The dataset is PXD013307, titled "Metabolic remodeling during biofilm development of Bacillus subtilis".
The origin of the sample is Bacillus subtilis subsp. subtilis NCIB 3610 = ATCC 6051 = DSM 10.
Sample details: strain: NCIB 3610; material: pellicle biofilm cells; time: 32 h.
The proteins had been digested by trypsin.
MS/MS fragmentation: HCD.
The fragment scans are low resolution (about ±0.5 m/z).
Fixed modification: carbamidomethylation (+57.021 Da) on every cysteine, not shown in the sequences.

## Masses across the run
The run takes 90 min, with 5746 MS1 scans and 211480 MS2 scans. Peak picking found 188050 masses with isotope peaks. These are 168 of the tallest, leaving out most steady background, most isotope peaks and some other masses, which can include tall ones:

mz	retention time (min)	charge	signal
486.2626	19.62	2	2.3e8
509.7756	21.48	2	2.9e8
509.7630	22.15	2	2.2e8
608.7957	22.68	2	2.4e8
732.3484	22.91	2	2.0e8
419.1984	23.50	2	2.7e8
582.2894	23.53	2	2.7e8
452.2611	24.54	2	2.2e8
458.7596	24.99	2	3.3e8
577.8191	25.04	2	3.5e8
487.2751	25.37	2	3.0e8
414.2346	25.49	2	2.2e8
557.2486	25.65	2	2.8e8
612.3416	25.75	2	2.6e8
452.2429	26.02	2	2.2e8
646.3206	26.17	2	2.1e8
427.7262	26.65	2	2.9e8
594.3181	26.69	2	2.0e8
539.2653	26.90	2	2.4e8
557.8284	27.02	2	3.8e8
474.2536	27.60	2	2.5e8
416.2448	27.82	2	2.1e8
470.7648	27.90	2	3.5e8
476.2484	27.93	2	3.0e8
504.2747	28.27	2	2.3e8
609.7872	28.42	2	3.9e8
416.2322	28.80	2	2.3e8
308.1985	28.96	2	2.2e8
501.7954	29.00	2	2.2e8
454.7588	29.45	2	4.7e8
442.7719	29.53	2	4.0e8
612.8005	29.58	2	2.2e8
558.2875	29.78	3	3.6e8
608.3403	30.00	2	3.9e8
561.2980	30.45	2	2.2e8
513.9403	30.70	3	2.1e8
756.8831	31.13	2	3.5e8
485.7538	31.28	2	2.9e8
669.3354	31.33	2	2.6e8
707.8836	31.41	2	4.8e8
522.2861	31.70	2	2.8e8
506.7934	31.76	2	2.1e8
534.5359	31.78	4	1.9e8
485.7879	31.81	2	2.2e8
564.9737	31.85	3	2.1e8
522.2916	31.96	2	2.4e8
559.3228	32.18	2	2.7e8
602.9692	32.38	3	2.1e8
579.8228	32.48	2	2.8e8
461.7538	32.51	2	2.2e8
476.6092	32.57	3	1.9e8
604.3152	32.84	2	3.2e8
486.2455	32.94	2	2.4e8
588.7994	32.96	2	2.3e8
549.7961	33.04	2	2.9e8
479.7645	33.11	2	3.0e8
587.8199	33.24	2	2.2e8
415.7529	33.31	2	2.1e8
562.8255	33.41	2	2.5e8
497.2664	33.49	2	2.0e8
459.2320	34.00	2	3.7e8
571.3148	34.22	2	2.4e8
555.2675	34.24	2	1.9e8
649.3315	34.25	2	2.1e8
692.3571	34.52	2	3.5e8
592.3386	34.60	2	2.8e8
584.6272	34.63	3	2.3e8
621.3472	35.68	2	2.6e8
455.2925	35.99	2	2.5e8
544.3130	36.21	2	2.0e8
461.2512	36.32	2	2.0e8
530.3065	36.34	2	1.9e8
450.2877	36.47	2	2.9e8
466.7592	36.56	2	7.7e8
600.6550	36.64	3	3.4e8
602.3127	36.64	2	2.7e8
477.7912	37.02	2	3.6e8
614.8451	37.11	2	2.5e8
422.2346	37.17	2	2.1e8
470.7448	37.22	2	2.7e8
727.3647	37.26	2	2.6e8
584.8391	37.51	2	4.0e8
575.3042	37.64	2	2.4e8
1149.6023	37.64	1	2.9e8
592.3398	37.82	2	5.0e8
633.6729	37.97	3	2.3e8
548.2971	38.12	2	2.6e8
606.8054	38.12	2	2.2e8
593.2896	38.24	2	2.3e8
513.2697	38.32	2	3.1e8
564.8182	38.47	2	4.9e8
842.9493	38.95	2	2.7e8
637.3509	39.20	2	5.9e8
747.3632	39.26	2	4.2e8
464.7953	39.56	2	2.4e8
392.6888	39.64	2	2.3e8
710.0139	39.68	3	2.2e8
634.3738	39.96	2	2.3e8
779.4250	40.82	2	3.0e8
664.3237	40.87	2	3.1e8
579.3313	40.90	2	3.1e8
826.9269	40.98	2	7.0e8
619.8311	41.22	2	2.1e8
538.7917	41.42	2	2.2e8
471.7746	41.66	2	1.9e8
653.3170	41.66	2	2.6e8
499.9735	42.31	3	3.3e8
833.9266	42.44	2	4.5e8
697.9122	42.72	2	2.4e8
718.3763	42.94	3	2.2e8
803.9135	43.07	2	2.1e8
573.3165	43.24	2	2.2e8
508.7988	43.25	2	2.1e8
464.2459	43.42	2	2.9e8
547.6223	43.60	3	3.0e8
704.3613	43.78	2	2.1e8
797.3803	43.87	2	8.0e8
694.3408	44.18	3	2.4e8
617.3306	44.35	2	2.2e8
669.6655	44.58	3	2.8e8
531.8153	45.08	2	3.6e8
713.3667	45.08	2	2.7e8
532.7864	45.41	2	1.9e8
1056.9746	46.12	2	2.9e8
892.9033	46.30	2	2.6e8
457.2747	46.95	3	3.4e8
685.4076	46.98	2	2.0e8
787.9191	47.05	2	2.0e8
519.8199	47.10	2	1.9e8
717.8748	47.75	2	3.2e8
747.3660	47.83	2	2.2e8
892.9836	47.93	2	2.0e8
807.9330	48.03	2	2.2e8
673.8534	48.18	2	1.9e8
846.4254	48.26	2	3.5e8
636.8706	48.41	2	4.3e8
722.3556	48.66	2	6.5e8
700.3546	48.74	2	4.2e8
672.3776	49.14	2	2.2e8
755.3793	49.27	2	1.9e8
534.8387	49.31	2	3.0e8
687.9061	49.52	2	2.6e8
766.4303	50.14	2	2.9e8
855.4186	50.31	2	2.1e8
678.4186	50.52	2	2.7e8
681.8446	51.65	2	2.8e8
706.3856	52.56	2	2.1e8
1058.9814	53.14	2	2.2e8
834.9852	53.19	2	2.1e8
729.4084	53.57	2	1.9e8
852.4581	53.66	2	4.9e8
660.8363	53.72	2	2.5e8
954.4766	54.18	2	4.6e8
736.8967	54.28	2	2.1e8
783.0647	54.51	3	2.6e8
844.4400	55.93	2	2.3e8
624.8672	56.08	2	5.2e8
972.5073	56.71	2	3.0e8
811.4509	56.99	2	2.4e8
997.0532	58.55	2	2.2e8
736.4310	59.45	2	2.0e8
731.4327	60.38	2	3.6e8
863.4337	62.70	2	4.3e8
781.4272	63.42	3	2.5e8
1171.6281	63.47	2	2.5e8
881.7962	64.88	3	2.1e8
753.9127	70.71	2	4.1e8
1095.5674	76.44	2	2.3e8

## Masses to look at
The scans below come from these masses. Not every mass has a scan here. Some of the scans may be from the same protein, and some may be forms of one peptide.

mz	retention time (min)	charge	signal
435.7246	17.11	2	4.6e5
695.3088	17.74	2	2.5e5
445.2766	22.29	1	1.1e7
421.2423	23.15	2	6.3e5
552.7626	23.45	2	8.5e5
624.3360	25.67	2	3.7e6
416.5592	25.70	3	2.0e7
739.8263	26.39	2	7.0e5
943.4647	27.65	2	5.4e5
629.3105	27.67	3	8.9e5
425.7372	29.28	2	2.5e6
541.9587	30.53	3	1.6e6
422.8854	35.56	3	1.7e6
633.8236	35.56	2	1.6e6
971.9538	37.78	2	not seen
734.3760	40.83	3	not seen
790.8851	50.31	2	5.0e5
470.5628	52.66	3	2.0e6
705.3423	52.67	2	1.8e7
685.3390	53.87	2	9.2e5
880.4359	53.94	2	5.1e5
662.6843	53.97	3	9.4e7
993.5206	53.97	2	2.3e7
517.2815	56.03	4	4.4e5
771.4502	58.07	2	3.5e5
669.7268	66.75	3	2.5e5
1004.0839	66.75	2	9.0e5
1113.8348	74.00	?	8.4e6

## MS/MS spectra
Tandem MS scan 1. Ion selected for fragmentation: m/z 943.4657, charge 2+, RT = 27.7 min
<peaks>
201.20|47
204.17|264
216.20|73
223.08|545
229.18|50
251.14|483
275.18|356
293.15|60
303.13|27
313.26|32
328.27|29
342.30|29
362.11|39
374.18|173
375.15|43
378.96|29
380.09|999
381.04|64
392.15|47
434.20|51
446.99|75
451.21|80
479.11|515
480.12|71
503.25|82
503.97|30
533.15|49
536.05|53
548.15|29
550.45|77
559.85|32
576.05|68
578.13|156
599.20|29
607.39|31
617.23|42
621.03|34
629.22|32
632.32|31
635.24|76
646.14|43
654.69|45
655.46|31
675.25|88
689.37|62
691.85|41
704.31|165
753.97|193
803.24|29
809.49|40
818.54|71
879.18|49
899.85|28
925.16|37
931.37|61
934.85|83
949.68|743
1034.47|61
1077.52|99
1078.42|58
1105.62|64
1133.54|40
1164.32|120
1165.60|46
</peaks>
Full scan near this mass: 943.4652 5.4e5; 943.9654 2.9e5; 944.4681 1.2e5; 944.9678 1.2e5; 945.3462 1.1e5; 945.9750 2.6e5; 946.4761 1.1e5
Likeliest peptide: SYEVVGSSKPYGEEVAGK, near certain
Protein: Sensor histidine kinase WalK (walK, Q45614)
Assignments: {"380.09": "b3", "949.68": "y9", "223.08": "a2", "479.11": "b4", "251.14": "b2", "275.18": "y3", "204.17": "y2", "753.97": "y15(2+)", "374.18": "y4", "704.31": "b7-H2O or y14(2+)", "578.13": "b5", "1164.32": "y11", "1077.52": "y10", "503.25": "y5", "451.21": "a4", "635.24": "b6", "480.12": "b4 isotope", "381.04": "b3 isotope", "689.37": "y7", "931.37": "y9-H2O", "1034.47": "b10", "1078.42": "y10 isotope", "375.15": "y4 isotope", "617.23": "b6-H2O", "362.11": "b3-H2O", "632.32": "y6", "607.39": "a6"}

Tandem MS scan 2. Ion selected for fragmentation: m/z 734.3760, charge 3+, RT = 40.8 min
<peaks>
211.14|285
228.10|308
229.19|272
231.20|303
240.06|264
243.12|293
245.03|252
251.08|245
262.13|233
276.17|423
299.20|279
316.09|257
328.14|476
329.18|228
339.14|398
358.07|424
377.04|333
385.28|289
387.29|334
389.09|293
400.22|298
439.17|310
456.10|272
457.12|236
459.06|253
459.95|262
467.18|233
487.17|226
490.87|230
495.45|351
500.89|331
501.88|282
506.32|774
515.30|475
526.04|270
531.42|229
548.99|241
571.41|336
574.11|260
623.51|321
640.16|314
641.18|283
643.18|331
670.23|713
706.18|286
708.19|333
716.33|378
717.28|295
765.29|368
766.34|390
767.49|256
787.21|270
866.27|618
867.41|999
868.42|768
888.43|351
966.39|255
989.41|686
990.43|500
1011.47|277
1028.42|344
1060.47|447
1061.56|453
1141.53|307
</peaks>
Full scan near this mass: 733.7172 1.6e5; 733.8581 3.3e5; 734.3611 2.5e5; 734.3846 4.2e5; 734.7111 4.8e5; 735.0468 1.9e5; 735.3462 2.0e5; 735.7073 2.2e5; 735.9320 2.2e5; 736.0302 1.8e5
Likeliest peptide: KYGHDEIGQLATTFNHLTR, near certain
Protein: Sensor histidine kinase WalK (walK, Q45614)
Assignments: {"989.41": "y8", "990.43": "y8 isotope", "1060.47": "y9", "276.17": "y2", "495.45": "y8(2+)", "888.43": "y7", "1028.42": "b9", "571.41": "b10(2+)", "708.19": "b13(2+)", "640.16": "y5", "1141.53": "b10", "389.09": "y3"}

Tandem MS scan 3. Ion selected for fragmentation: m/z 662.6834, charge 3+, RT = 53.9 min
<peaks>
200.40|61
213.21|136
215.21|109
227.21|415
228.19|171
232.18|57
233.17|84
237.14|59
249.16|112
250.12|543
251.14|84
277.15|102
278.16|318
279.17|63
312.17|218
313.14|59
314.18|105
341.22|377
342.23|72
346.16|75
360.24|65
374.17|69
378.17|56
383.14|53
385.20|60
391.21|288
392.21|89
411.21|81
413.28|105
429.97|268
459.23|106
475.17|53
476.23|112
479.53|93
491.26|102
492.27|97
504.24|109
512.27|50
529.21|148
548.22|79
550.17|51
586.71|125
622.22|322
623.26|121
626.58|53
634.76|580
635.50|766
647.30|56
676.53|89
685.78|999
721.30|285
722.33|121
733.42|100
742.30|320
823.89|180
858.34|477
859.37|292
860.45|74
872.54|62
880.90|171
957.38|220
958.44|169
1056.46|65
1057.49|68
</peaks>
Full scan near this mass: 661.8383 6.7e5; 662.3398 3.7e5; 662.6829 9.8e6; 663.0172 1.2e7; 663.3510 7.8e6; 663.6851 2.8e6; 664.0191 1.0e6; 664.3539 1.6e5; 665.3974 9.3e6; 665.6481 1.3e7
Likeliest peptide: LLNYITPDVVHVMMQGR, near certain
Protein: Vegetative protein 296 (sufC, P80866)
Assignments: {"685.78": "y12(2+)", "634.76": "y11(2+)", "858.34": "y7", "227.21": "b2", "341.22": "b3", "622.22": "y5", "742.30": "y13(2+)", "859.37": "y7 isotope", "391.21": "y10(3+)", "721.30": "y6", "957.38": "y8", "823.89": "y14(2+)", "880.90": "y15(2+)", "958.44": "y8 isotope", "529.21": "y9(2+)", "586.71": "y10(2+)", "722.33": "y6 isotope", "623.26": "y5 isotope", "476.23": "a4", "504.24": "b4", "491.26": "y4", "479.53": "y8(2+)", "1056.46": "y9", "360.24": "y3", "232.18": "y2"}

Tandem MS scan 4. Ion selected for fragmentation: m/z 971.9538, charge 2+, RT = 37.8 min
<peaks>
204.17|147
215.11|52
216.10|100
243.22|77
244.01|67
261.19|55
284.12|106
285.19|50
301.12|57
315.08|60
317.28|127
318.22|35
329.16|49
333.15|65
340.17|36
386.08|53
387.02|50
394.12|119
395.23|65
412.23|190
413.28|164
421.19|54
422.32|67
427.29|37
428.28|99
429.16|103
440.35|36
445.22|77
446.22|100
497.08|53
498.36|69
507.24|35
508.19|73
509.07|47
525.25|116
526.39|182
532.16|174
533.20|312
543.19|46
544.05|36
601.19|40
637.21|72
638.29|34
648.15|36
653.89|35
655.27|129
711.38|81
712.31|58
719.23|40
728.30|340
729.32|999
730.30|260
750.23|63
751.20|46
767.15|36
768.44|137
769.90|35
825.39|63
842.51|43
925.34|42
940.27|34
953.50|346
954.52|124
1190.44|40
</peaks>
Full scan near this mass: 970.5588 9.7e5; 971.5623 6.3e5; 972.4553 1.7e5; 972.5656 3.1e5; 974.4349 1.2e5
Likeliest peptide: EMVQAHGGDIWADSIEGK, near certain
Protein: Sensor histidine kinase WalK (walK, Q45614)
Assignments: {"728.30": "y14(2+)", "533.20": "y5", "204.17": "y2", "429.16": "y4-NH3", "446.22": "y4", "428.28": "y4-H2O", "243.22": "b2-H2O", "333.15": "y3", "315.08": "y3-H2O", "261.19": "b2", "925.34": "b9", "1190.44": "y11", "648.15": "y6"}

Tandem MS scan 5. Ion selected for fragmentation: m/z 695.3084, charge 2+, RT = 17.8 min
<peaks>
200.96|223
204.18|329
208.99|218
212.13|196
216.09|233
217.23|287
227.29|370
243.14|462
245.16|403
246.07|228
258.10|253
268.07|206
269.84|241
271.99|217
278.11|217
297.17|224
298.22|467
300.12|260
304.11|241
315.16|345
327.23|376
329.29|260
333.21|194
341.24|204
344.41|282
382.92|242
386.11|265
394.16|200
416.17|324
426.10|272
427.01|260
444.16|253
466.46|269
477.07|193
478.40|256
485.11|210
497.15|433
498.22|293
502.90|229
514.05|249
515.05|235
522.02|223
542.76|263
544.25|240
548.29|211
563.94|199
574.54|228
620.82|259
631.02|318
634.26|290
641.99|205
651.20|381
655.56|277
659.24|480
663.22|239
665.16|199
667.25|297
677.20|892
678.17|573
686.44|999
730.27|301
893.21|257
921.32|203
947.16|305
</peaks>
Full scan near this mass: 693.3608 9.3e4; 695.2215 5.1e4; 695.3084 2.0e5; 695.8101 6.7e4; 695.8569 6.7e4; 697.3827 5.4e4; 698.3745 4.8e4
Likeliest peptide: no reliable match

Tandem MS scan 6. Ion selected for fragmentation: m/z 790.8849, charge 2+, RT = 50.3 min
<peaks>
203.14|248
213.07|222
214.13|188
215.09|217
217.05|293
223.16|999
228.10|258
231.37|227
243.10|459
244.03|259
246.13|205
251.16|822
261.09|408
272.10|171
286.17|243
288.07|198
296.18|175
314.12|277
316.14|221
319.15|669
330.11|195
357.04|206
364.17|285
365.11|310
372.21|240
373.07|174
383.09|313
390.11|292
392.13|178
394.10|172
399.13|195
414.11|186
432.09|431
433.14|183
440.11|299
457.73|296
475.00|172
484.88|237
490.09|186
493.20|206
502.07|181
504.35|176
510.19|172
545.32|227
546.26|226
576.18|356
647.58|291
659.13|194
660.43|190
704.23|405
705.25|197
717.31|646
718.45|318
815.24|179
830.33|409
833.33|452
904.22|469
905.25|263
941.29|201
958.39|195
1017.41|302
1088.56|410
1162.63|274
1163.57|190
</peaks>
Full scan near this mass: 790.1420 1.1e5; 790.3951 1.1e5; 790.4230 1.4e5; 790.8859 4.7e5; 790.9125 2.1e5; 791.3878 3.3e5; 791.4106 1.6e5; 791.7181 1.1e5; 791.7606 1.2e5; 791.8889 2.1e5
Likeliest peptide: SYLEALAEGAWENK, near certain
Protein: Sensor histidine kinase WalK (walK, Q45614)
Assignments: {"223.16": "a2", "251.16": "b2", "904.22": "y8", "243.10": "y2-H2O", "833.33": "y7", "1088.56": "y10", "261.09": "y2", "704.23": "y6", "576.18": "y4", "1017.41": "y9", "390.11": "y3", "364.17": "b3", "905.25": "y8 isotope", "493.20": "b4", "705.25": "y6 isotope"}

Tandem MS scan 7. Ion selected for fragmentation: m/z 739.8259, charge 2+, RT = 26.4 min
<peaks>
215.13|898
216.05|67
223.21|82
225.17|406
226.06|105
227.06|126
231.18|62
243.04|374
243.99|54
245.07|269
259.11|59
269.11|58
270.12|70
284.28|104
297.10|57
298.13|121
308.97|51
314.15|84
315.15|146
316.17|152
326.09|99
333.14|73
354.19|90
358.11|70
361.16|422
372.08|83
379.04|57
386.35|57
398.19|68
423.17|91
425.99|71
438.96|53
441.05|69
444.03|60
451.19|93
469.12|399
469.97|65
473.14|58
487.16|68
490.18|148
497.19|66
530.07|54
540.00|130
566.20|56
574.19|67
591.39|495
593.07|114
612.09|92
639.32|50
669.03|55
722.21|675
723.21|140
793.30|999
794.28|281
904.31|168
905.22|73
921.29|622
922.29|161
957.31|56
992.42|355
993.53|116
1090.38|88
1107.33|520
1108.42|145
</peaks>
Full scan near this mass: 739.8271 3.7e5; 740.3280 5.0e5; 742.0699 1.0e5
Likeliest peptide: ELEDAQAMTEGER, near certain
Protein: Sensor histidine kinase WalK (walK, Q45614)
Assignments: {"793.30": "y7", "215.13": "a2", "722.21": "y6", "921.29": "y8", "1107.33": "y10", "591.39": "y5", "361.16": "y3", "225.17": "b2-H2O", "469.12": "b4-H2O", "243.04": "b2", "992.42": "y9", "794.28": "y7 isotope", "904.31": "y8-NH3", "922.29": "y8 isotope", "490.18": "y4", "1108.42": "y10 isotope", "723.21": "y6 isotope", "540.00": "b5-H2O", "993.53": "y9 isotope", "354.19": "b3-H2O", "1090.38": "y10-NH3 or a10", "372.08": "b3", "905.22": "y8-NH3 isotope", "487.16": "b4", "574.19": "y5-NH3", "469.97": "b4-H2O isotope", "473.14": "y4-NH3", "530.07": "a5"}

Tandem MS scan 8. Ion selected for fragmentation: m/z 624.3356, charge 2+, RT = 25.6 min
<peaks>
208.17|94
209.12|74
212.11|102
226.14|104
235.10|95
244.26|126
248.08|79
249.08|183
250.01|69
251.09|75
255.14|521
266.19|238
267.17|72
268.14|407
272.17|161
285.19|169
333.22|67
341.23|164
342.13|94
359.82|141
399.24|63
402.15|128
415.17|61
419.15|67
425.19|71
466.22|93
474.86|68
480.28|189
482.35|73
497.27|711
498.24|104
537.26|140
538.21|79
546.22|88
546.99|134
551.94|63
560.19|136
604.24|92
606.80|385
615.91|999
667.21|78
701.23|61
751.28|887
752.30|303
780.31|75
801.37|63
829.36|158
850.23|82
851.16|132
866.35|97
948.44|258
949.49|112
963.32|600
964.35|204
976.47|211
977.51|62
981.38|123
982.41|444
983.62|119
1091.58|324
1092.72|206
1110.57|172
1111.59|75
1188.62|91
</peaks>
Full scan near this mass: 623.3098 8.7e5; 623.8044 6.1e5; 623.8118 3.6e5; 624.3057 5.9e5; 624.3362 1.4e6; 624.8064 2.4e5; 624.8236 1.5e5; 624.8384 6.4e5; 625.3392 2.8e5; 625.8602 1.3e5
Likeliest peptide: RKPDFGQFPR, near certain
Protein: 1,4-dihydroxy-2-naphthoyl-CoA synthase (menB, P23966)
Assignments: {"751.28": "y6", "497.27": "b4", "963.32": "y8", "255.14": "y2-NH3", "268.14": "b2-NH3", "1091.58": "y9", "752.30": "y6 isotope", "948.44": "a8", "976.47": "b8", "1092.72": "y9 isotope", "964.35": "y8 isotope", "480.28": "b4-NH3", "285.19": "b2", "272.17": "y2", "829.36": "b7", "537.26": "b9(2+) or y9-H2O(2+)", "402.15": "y3-NH3", "498.24": "b4 isotope", "866.35": "y7", "604.24": "y5", "546.22": "y9(2+)", "482.35": "y8(2+)", "419.15": "y3", "801.37": "a7", "977.51": "b8 isotope", "701.23": "b6", "415.17": "b7(2+)"}

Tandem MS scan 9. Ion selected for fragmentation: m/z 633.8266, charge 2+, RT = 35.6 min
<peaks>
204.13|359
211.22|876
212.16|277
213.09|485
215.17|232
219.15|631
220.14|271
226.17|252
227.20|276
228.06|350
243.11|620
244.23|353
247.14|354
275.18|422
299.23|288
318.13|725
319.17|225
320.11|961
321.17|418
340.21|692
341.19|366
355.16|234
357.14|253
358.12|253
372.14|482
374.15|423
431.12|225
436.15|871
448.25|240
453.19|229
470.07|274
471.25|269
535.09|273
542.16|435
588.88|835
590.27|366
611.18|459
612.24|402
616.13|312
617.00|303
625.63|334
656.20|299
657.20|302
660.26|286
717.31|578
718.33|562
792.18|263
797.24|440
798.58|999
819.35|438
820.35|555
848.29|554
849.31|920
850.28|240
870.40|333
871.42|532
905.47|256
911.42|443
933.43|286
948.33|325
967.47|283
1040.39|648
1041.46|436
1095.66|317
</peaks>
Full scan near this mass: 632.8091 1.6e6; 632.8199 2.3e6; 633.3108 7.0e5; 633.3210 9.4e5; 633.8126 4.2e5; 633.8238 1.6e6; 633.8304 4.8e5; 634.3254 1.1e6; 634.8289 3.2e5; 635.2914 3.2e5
Likeliest peptide: AREIWYLCR, near certain
Protein: 1,4-dihydroxy-2-naphthoyl-CoA synthase (menB, P23966)
Assignments: {"611.18": "y4", "797.24": "y5", "819.35": "b6", "228.06": "b2", "656.20": "b5", "470.07": "b4", "357.14": "b3", "448.25": "y3", "453.19": "b4-NH3", "431.12": "y3-NH3"}

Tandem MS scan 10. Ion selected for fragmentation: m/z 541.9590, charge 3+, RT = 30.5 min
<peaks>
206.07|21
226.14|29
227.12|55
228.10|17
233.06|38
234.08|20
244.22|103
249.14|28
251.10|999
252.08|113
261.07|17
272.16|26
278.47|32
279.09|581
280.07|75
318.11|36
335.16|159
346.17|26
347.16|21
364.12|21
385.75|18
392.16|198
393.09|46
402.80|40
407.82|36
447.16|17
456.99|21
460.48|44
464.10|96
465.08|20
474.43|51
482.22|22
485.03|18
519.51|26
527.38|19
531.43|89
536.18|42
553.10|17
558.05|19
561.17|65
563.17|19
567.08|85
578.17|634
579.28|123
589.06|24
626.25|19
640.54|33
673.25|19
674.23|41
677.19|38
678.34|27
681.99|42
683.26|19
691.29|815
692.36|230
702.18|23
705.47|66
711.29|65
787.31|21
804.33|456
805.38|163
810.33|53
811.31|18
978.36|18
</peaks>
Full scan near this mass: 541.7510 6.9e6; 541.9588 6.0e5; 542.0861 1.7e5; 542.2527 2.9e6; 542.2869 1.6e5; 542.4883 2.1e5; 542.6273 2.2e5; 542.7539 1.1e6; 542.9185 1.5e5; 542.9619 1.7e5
Likeliest peptide: TINRPEVHNAFTPK, near certain
Protein: 1,4-dihydroxy-2-naphthoyl-CoA synthase (menB, P23966)
Assignments: {"691.29": "b12(2+)", "244.22": "y2", "531.43": "b9(2+)", "567.08": "b10(2+)", "705.47": "y12(2+)", "711.29": "b6", "227.12": "y2-NH3", "810.33": "b7", "677.19": "y6", "407.82": "y7(2+)", "226.14": "y2-H2O", "811.31": "b7 isotope"}

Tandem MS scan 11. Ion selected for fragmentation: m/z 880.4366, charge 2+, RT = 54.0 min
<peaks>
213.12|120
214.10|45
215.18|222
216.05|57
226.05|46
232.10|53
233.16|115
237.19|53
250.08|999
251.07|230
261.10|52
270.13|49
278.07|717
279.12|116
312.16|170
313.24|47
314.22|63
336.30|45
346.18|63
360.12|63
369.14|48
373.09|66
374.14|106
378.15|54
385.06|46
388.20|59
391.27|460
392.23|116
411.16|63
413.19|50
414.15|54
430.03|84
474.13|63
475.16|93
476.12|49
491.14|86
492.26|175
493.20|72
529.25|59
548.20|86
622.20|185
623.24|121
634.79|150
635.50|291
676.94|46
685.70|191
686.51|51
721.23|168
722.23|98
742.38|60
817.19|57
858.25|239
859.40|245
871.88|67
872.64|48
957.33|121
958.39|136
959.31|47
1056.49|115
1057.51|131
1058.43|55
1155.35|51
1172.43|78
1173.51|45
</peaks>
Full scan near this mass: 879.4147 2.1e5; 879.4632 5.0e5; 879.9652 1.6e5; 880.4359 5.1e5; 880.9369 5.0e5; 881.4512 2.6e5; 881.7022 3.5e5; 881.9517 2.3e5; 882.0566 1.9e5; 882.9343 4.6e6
Relative to scan 3, the neutral mass is about 226.17 Da lighter. The two peak together, so the shorter may have broken off the longer in the ion source. The peaks in common include scan 3's y3, y4, y5, y6, y7, y8, y9 and y11(2+). Moved by the same mass: scan 3's b4 to 278.07 (b2 here).
Likeliest peptide: NYITPDVVHVMMQGR, near certain
Protein: Vegetative protein 296 (sufC, P80866)
Assignments: {"250.08": "a2", "278.07": "b2", "391.27": "b3", "858.25": "y7", "215.18": "y2-NH3", "622.20": "y5", "492.26": "b4", "721.23": "y6", "634.79": "y11(2+)", "957.33": "y8", "392.23": "b3 isotope", "1056.49": "y9", "374.14": "b3-NH3", "722.23": "y6 isotope", "475.16": "b4-NH3", "491.14": "y4", "430.03": "y7(2+)", "493.20": "b4 isotope", "373.09": "b3-H2O", "360.12": "y3", "232.10": "y2", "261.10": "b2-NH3"}

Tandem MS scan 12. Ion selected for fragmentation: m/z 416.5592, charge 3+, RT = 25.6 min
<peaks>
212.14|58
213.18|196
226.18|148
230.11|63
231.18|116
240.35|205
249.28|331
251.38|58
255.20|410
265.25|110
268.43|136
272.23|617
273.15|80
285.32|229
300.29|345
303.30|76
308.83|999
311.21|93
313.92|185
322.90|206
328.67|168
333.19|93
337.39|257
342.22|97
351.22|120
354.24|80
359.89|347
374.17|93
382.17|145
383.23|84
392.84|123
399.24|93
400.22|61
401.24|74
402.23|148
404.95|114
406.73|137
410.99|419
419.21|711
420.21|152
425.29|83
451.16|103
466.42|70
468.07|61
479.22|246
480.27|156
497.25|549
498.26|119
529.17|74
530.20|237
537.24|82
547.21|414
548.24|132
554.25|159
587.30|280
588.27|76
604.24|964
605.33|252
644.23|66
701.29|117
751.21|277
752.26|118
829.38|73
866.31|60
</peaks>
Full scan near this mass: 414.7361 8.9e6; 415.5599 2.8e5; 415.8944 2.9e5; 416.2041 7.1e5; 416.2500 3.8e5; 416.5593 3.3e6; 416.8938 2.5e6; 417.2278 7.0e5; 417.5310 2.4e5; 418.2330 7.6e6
Same neutral mass as scan 8, in a different charge state and at about the same time. The peaks in common include scan 8's b4, b6, b7, y2, y3, y5, y6 and y7.
Likeliest peptide: RKPDFGQFPR, near certain
Protein: 1,4-dihydroxy-2-naphthoyl-CoA synthase (menB, P23966)
Assignments: {"604.24": "y5", "419.21": "y3", "272.23": "y2", "497.25": "b4", "547.21": "y4", "249.28": "b4(2+)", "751.21": "y6", "605.33": "y5 isotope", "479.22": "b4-H2O", "530.20": "y4-NH3", "285.32": "b2", "322.90": "b5(2+)", "420.21": "y3 isotope", "402.23": "y3-NH3", "382.17": "b3", "548.24": "y4 isotope", "351.22": "b6(2+)", "498.26": "b4 isotope", "752.26": "y6 isotope", "701.29": "b6", "537.24": "b9(2+) or y9-H2O(2+)", "354.24": "a3", "401.24": "y3-H2O", "829.38": "b7", "644.23": "b5", "866.31": "y7"}

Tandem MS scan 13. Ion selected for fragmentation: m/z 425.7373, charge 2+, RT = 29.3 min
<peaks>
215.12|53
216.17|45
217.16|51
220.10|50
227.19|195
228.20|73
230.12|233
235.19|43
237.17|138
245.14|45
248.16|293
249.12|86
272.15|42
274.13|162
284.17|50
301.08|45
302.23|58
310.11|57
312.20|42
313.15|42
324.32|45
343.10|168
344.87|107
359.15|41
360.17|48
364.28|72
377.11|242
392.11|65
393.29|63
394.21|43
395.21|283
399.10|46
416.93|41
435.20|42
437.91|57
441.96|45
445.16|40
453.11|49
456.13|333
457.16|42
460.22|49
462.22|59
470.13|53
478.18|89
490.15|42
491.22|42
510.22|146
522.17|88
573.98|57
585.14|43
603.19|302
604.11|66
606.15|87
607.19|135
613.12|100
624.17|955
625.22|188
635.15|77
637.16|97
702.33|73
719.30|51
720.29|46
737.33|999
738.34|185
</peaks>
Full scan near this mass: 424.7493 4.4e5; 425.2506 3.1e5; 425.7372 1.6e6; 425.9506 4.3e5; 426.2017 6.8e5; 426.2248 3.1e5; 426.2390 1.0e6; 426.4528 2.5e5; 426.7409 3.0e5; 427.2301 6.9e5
Likeliest peptide: ILNDFTK, near certain
Protein: Sensor histidine kinase WalK (walK, Q45614)
Assignments: {"737.33": "y6", "624.17": "y5", "456.13": "b4", "603.19": "b5", "248.16": "y2", "395.21": "y3", "377.11": "y3-H2O", "230.12": "y2-H2O", "227.19": "b2", "625.22": "y5 isotope", "738.34": "y6 isotope", "510.22": "y4", "607.19": "y5-NH3", "604.11": "b5 isotope", "719.30": "y6-H2O", "457.16": "b4 isotope", "313.15": "a3"}

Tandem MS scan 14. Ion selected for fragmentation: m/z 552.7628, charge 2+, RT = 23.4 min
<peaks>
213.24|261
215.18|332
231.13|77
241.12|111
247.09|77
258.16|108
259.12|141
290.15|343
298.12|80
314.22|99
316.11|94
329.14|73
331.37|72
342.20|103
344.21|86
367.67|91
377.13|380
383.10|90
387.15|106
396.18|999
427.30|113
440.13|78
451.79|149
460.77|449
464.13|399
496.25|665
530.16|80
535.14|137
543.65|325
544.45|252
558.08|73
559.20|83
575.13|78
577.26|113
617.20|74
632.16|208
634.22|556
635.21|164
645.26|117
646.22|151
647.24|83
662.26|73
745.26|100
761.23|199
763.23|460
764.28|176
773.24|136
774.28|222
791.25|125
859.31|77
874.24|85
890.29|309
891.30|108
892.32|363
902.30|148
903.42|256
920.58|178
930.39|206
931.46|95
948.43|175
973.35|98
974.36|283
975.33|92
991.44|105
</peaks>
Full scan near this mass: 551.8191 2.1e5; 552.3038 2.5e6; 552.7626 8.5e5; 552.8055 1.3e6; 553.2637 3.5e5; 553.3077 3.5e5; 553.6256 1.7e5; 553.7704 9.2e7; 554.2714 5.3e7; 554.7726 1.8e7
Likeliest peptide: TELESSDAPR, very likely
Protein: Cytosine-specific methyltransferase (dcm, A0AAQ3EYI8)
Assignments: {"543.65": "prec-H2O(2+)", "632.16": "y6", "930.39": "b9", "761.23": "y7", "931.46": "b9 isotope", "316.11": "a3", "344.21": "b3", "874.24": "y8", "440.13": "y4-H2O", "231.13": "b2"}

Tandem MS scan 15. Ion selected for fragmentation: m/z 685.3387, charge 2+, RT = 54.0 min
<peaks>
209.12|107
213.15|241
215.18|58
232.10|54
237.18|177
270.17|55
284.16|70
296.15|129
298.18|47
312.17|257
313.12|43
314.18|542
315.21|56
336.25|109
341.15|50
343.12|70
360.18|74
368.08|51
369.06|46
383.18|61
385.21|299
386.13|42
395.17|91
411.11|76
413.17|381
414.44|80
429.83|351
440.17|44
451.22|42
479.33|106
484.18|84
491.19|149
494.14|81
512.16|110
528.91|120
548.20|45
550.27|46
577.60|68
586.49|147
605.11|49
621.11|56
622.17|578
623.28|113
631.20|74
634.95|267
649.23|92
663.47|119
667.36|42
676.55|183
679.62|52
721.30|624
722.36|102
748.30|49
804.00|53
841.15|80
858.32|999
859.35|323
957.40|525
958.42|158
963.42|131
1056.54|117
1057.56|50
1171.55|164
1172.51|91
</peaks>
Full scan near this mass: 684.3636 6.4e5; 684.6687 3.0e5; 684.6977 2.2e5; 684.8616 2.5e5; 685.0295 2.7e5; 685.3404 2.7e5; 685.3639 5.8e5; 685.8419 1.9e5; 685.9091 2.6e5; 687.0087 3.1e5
Relative to scan 11, this peptide measures about 390.20 Da lighter. Shared peaks include scan 11's y4, y5, y6, y7, y7(2+), y8, y9 and y11(2+).
Likeliest peptide: TPDVVHVMMQGR, near certain
Protein: Vegetative protein 296 (sufC, P80866)
Assignments: {"858.32": "y7", "721.30": "y6", "622.17": "y5", "314.18": "b3", "957.40": "y8", "413.17": "b4", "429.83": "y7(2+)", "859.35": "y7 isotope", "385.21": "a4", "634.95": "y11(2+)", "676.55": "prec-H2O(2+)", "1171.55": "y10", "958.42": "y8 isotope", "491.19": "y4", "586.49": "y10(2+)", "296.15": "b3-H2O", "528.91": "y9(2+)", "1056.54": "y9", "623.28": "y5 isotope", "512.16": "b5", "479.33": "y8(2+)", "722.36": "y6 isotope", "649.23": "b6", "1172.51": "y10 isotope", "395.17": "b4-H2O", "484.18": "a5", "494.14": "b5-H2O", "631.20": "b6-H2O", "360.18": "y3", "343.12": "y3-NH3", "232.10": "y2", "1057.56": "y9 isotope", "748.30": "b7", "440.17": "b8(2+)"}

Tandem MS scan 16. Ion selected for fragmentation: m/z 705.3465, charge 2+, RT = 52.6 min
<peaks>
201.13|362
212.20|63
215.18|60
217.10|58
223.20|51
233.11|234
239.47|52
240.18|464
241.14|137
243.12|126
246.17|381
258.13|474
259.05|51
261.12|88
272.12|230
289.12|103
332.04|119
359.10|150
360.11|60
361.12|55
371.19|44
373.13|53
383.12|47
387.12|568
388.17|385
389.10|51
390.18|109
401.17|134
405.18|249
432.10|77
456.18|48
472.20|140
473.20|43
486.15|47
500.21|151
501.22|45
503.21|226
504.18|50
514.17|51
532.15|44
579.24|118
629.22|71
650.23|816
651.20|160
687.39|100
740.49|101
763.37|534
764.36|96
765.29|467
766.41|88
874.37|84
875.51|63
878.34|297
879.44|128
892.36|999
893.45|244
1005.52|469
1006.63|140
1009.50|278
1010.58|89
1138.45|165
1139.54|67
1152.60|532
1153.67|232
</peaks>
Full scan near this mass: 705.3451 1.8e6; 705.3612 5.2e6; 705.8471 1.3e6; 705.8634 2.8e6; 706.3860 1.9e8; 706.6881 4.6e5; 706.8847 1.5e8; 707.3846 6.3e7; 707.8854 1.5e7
Likeliest peptide: TVAEMIDAFADAR, very likely
Protein: 1,4-dihydroxy-2-naphthoyl-CoA synthase (menB, P23966)
Assignments: {"650.23": "y6", "765.29": "y7", "246.17": "y2", "201.13": "b2", "878.34": "y8", "1009.50": "y9", "272.12": "b3", "1138.45": "y10", "651.20": "y6 isotope", "401.17": "b4", "879.44": "y8 isotope", "579.24": "y5", "1010.58": "y9 isotope", "766.41": "y7 isotope", "432.10": "y4", "1139.54": "y10 isotope", "373.13": "a4", "514.17": "b5-H2O", "532.15": "b5"}

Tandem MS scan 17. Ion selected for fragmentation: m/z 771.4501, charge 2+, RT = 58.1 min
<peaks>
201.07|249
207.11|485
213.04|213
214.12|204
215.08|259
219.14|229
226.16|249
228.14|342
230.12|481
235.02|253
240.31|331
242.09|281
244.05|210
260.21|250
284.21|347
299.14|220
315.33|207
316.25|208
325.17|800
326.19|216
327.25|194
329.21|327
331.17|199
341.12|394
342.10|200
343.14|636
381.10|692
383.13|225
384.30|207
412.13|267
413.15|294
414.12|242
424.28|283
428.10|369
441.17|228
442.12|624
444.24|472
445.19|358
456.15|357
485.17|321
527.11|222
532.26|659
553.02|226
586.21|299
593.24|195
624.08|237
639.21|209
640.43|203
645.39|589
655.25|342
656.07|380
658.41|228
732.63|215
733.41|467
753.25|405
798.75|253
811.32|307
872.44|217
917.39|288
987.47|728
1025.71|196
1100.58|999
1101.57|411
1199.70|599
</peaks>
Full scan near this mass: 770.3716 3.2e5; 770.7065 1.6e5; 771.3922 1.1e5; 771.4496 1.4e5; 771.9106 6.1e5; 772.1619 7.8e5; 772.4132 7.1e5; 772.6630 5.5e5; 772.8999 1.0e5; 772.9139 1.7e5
Likeliest peptide: ITQVLDNIISNALK, near certain
Protein: Sensor histidine kinase WalK (walK, Q45614)
Assignments: {"1100.58": "y10", "325.17": "b3-H2O", "987.47": "y9", "532.26": "y5", "343.14": "b3", "442.12": "b4", "1199.70": "y11", "645.39": "y6", "1101.57": "y10 isotope", "424.28": "b4-H2O", "242.09": "y2-H2O", "215.08": "b2", "260.21": "y2", "872.44": "y8", "331.17": "y3"}

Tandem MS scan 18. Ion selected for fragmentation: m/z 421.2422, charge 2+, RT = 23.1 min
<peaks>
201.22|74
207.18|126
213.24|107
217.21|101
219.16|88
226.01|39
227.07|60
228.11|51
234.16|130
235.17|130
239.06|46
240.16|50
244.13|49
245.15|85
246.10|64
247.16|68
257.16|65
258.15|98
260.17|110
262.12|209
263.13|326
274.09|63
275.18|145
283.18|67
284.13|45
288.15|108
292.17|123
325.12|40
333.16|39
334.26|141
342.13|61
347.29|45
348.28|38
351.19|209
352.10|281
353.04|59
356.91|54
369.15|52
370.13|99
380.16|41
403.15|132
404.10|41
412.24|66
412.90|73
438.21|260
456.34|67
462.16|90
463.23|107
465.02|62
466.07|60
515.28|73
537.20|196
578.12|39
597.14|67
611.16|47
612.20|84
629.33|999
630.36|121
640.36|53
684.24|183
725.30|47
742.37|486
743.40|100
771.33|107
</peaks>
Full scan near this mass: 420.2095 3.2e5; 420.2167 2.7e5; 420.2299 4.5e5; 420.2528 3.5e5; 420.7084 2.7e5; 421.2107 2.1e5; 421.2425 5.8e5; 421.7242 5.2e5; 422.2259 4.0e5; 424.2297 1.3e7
Likeliest peptide: unassigned

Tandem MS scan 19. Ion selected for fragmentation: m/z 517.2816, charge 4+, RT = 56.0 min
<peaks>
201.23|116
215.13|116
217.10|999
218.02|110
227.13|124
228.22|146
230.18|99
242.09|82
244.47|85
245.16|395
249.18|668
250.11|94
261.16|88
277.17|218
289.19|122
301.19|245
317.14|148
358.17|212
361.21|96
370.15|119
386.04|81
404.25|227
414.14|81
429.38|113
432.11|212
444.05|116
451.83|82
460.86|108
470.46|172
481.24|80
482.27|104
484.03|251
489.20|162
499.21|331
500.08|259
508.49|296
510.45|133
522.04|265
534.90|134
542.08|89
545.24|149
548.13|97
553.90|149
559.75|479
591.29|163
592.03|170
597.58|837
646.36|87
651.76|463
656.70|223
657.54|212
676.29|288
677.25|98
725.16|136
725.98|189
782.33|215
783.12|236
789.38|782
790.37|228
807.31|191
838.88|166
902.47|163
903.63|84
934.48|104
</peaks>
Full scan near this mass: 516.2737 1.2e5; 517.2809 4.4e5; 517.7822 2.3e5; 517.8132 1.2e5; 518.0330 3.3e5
Likeliest peptide: unassigned

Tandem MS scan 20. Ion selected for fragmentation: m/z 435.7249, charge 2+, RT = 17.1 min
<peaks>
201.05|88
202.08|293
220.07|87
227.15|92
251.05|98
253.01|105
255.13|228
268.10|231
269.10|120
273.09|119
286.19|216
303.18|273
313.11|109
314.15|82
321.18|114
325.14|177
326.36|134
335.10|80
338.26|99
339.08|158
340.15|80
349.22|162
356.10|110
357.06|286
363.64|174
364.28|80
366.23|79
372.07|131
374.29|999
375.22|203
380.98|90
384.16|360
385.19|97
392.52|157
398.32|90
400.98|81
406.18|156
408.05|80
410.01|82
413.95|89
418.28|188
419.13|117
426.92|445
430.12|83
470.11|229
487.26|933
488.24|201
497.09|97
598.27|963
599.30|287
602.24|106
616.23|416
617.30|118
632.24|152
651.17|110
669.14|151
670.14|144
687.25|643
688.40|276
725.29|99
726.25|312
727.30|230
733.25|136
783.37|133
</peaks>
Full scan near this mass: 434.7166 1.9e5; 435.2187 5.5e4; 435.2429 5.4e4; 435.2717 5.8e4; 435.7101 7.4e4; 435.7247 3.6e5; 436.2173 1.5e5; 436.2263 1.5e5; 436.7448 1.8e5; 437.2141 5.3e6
Likeliest peptide: SGGAE(-h2o)LAQR, very likely
Protein: Vegetative protein 296 (sufC, P80866)
Assignments: {"374.29": "y3", "598.27": "y5", "487.26": "y4", "426.92": "prec-H2O(2+)", "384.16": "b5", "726.25": "y7", "202.08": "b3", "599.30": "y5 isotope", "303.18": "y2", "255.13": "b4-H2O", "286.19": "y2-NH3", "375.22": "y3 isotope", "488.24": "y4 isotope", "783.37": "y8", "273.09": "b4", "385.19": "b5 isotope", "335.10": "y6(2+)", "366.23": "b5-H2O"}

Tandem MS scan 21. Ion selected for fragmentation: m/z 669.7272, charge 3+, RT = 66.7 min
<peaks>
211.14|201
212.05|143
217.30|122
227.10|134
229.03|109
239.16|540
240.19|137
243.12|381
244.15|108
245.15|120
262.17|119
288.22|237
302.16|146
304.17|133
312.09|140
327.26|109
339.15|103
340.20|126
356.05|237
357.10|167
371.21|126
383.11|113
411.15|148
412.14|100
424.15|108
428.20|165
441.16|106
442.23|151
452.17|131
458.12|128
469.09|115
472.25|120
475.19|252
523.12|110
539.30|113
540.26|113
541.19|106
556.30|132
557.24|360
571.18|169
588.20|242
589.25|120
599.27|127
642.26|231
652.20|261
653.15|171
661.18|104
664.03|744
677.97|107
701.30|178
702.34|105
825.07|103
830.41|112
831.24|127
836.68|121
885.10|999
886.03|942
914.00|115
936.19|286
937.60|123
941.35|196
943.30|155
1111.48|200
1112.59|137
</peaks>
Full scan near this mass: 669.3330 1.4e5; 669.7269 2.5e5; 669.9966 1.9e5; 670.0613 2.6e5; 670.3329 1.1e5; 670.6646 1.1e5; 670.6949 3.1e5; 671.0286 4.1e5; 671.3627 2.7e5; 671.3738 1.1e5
Likeliest peptide: NGAIILLNSPALELLNVSR, near certain
Protein: Sensor histidine kinase WalK (walK, Q45614)
Assignments: {"243.12": "b3", "475.19": "y4", "588.20": "y5", "356.05": "b4", "1111.48": "y10", "701.30": "y6", "571.18": "y5-NH3", "943.30": "y8", "1112.59": "y10 isotope", "556.30": "y10(2+)", "452.17": "b5-NH3", "458.12": "y4-NH3", "472.25": "y8(2+)", "262.17": "y2", "469.09": "b5", "830.41": "y7", "441.16": "a5", "702.34": "y6 isotope"}

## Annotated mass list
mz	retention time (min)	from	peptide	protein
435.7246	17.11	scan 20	SGGAE(-h2o)LAQR	sufC
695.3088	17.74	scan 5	unknown	-
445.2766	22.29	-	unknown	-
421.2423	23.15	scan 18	unknown	-
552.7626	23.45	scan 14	TELESSDAPR	dcm
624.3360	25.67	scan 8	RKPDFGQFPR	menB
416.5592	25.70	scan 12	RKPDFGQFPR	menB
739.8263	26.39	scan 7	ELEDAQAMTEGER	walK
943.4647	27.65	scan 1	SYEVVGSSKPYGEEVAGK	walK
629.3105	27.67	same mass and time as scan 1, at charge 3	SYEVVGSSKPYGEEVAGK	walK
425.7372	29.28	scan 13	ILNDFTK	walK
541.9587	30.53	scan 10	TINRPEVHNAFTPK	menB
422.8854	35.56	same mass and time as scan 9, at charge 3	AREIWYLCR	menB
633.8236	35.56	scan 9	AREIWYLCR	menB
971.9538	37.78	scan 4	EMVQAHGGDIWADSIEGK	walK
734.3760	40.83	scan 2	KYGHDEIGQLATTFNHLTR	walK
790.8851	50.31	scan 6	SYLEALAEGAWENK	walK
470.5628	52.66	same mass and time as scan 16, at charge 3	TVAEMIDAFADAR	menB
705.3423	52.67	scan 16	TVAEMIDAFADAR	menB
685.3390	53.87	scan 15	TPDVVHVMMQGR	sufC
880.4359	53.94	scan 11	NYITPDVVHVMMQGR	sufC
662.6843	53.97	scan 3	LLNYITPDVVHVMMQGR	sufC
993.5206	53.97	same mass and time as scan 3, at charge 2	LLNYITPDVVHVMMQGR	sufC
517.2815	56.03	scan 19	unknown	-
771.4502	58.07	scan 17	ITQVLDNIISNALK	walK
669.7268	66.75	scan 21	NGAIILLNSPALELLNVSR	walK
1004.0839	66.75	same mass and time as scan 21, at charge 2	NGAIILLNSPALELLNVSR	walK
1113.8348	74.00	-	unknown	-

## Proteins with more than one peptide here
- Scans 1, 2, 4, 6, 7, 13, 17 and 21: 8 peptides of Sensor histidine kinase WalK (walK, Q45614). These scans cover residues 80-86, 99-116, 231-262, 282-300, 397-410, 493-506 and 573-590 of its 611 residues.
- Scans 3, 11, 15 and 20: 4 peptides of Vegetative protein 296 (sufC, P80866). These scans cover residues 209-225 and 229-237 of its 261 residues.
- Scans 8, 9, 10, 12 and 16: 4 peptides of 1,4-dihydroxy-2-naphthoyl-CoA synthase (menB, P23966). These scans cover residues 25-51, 166-174 and 260-269 of its 271 residues.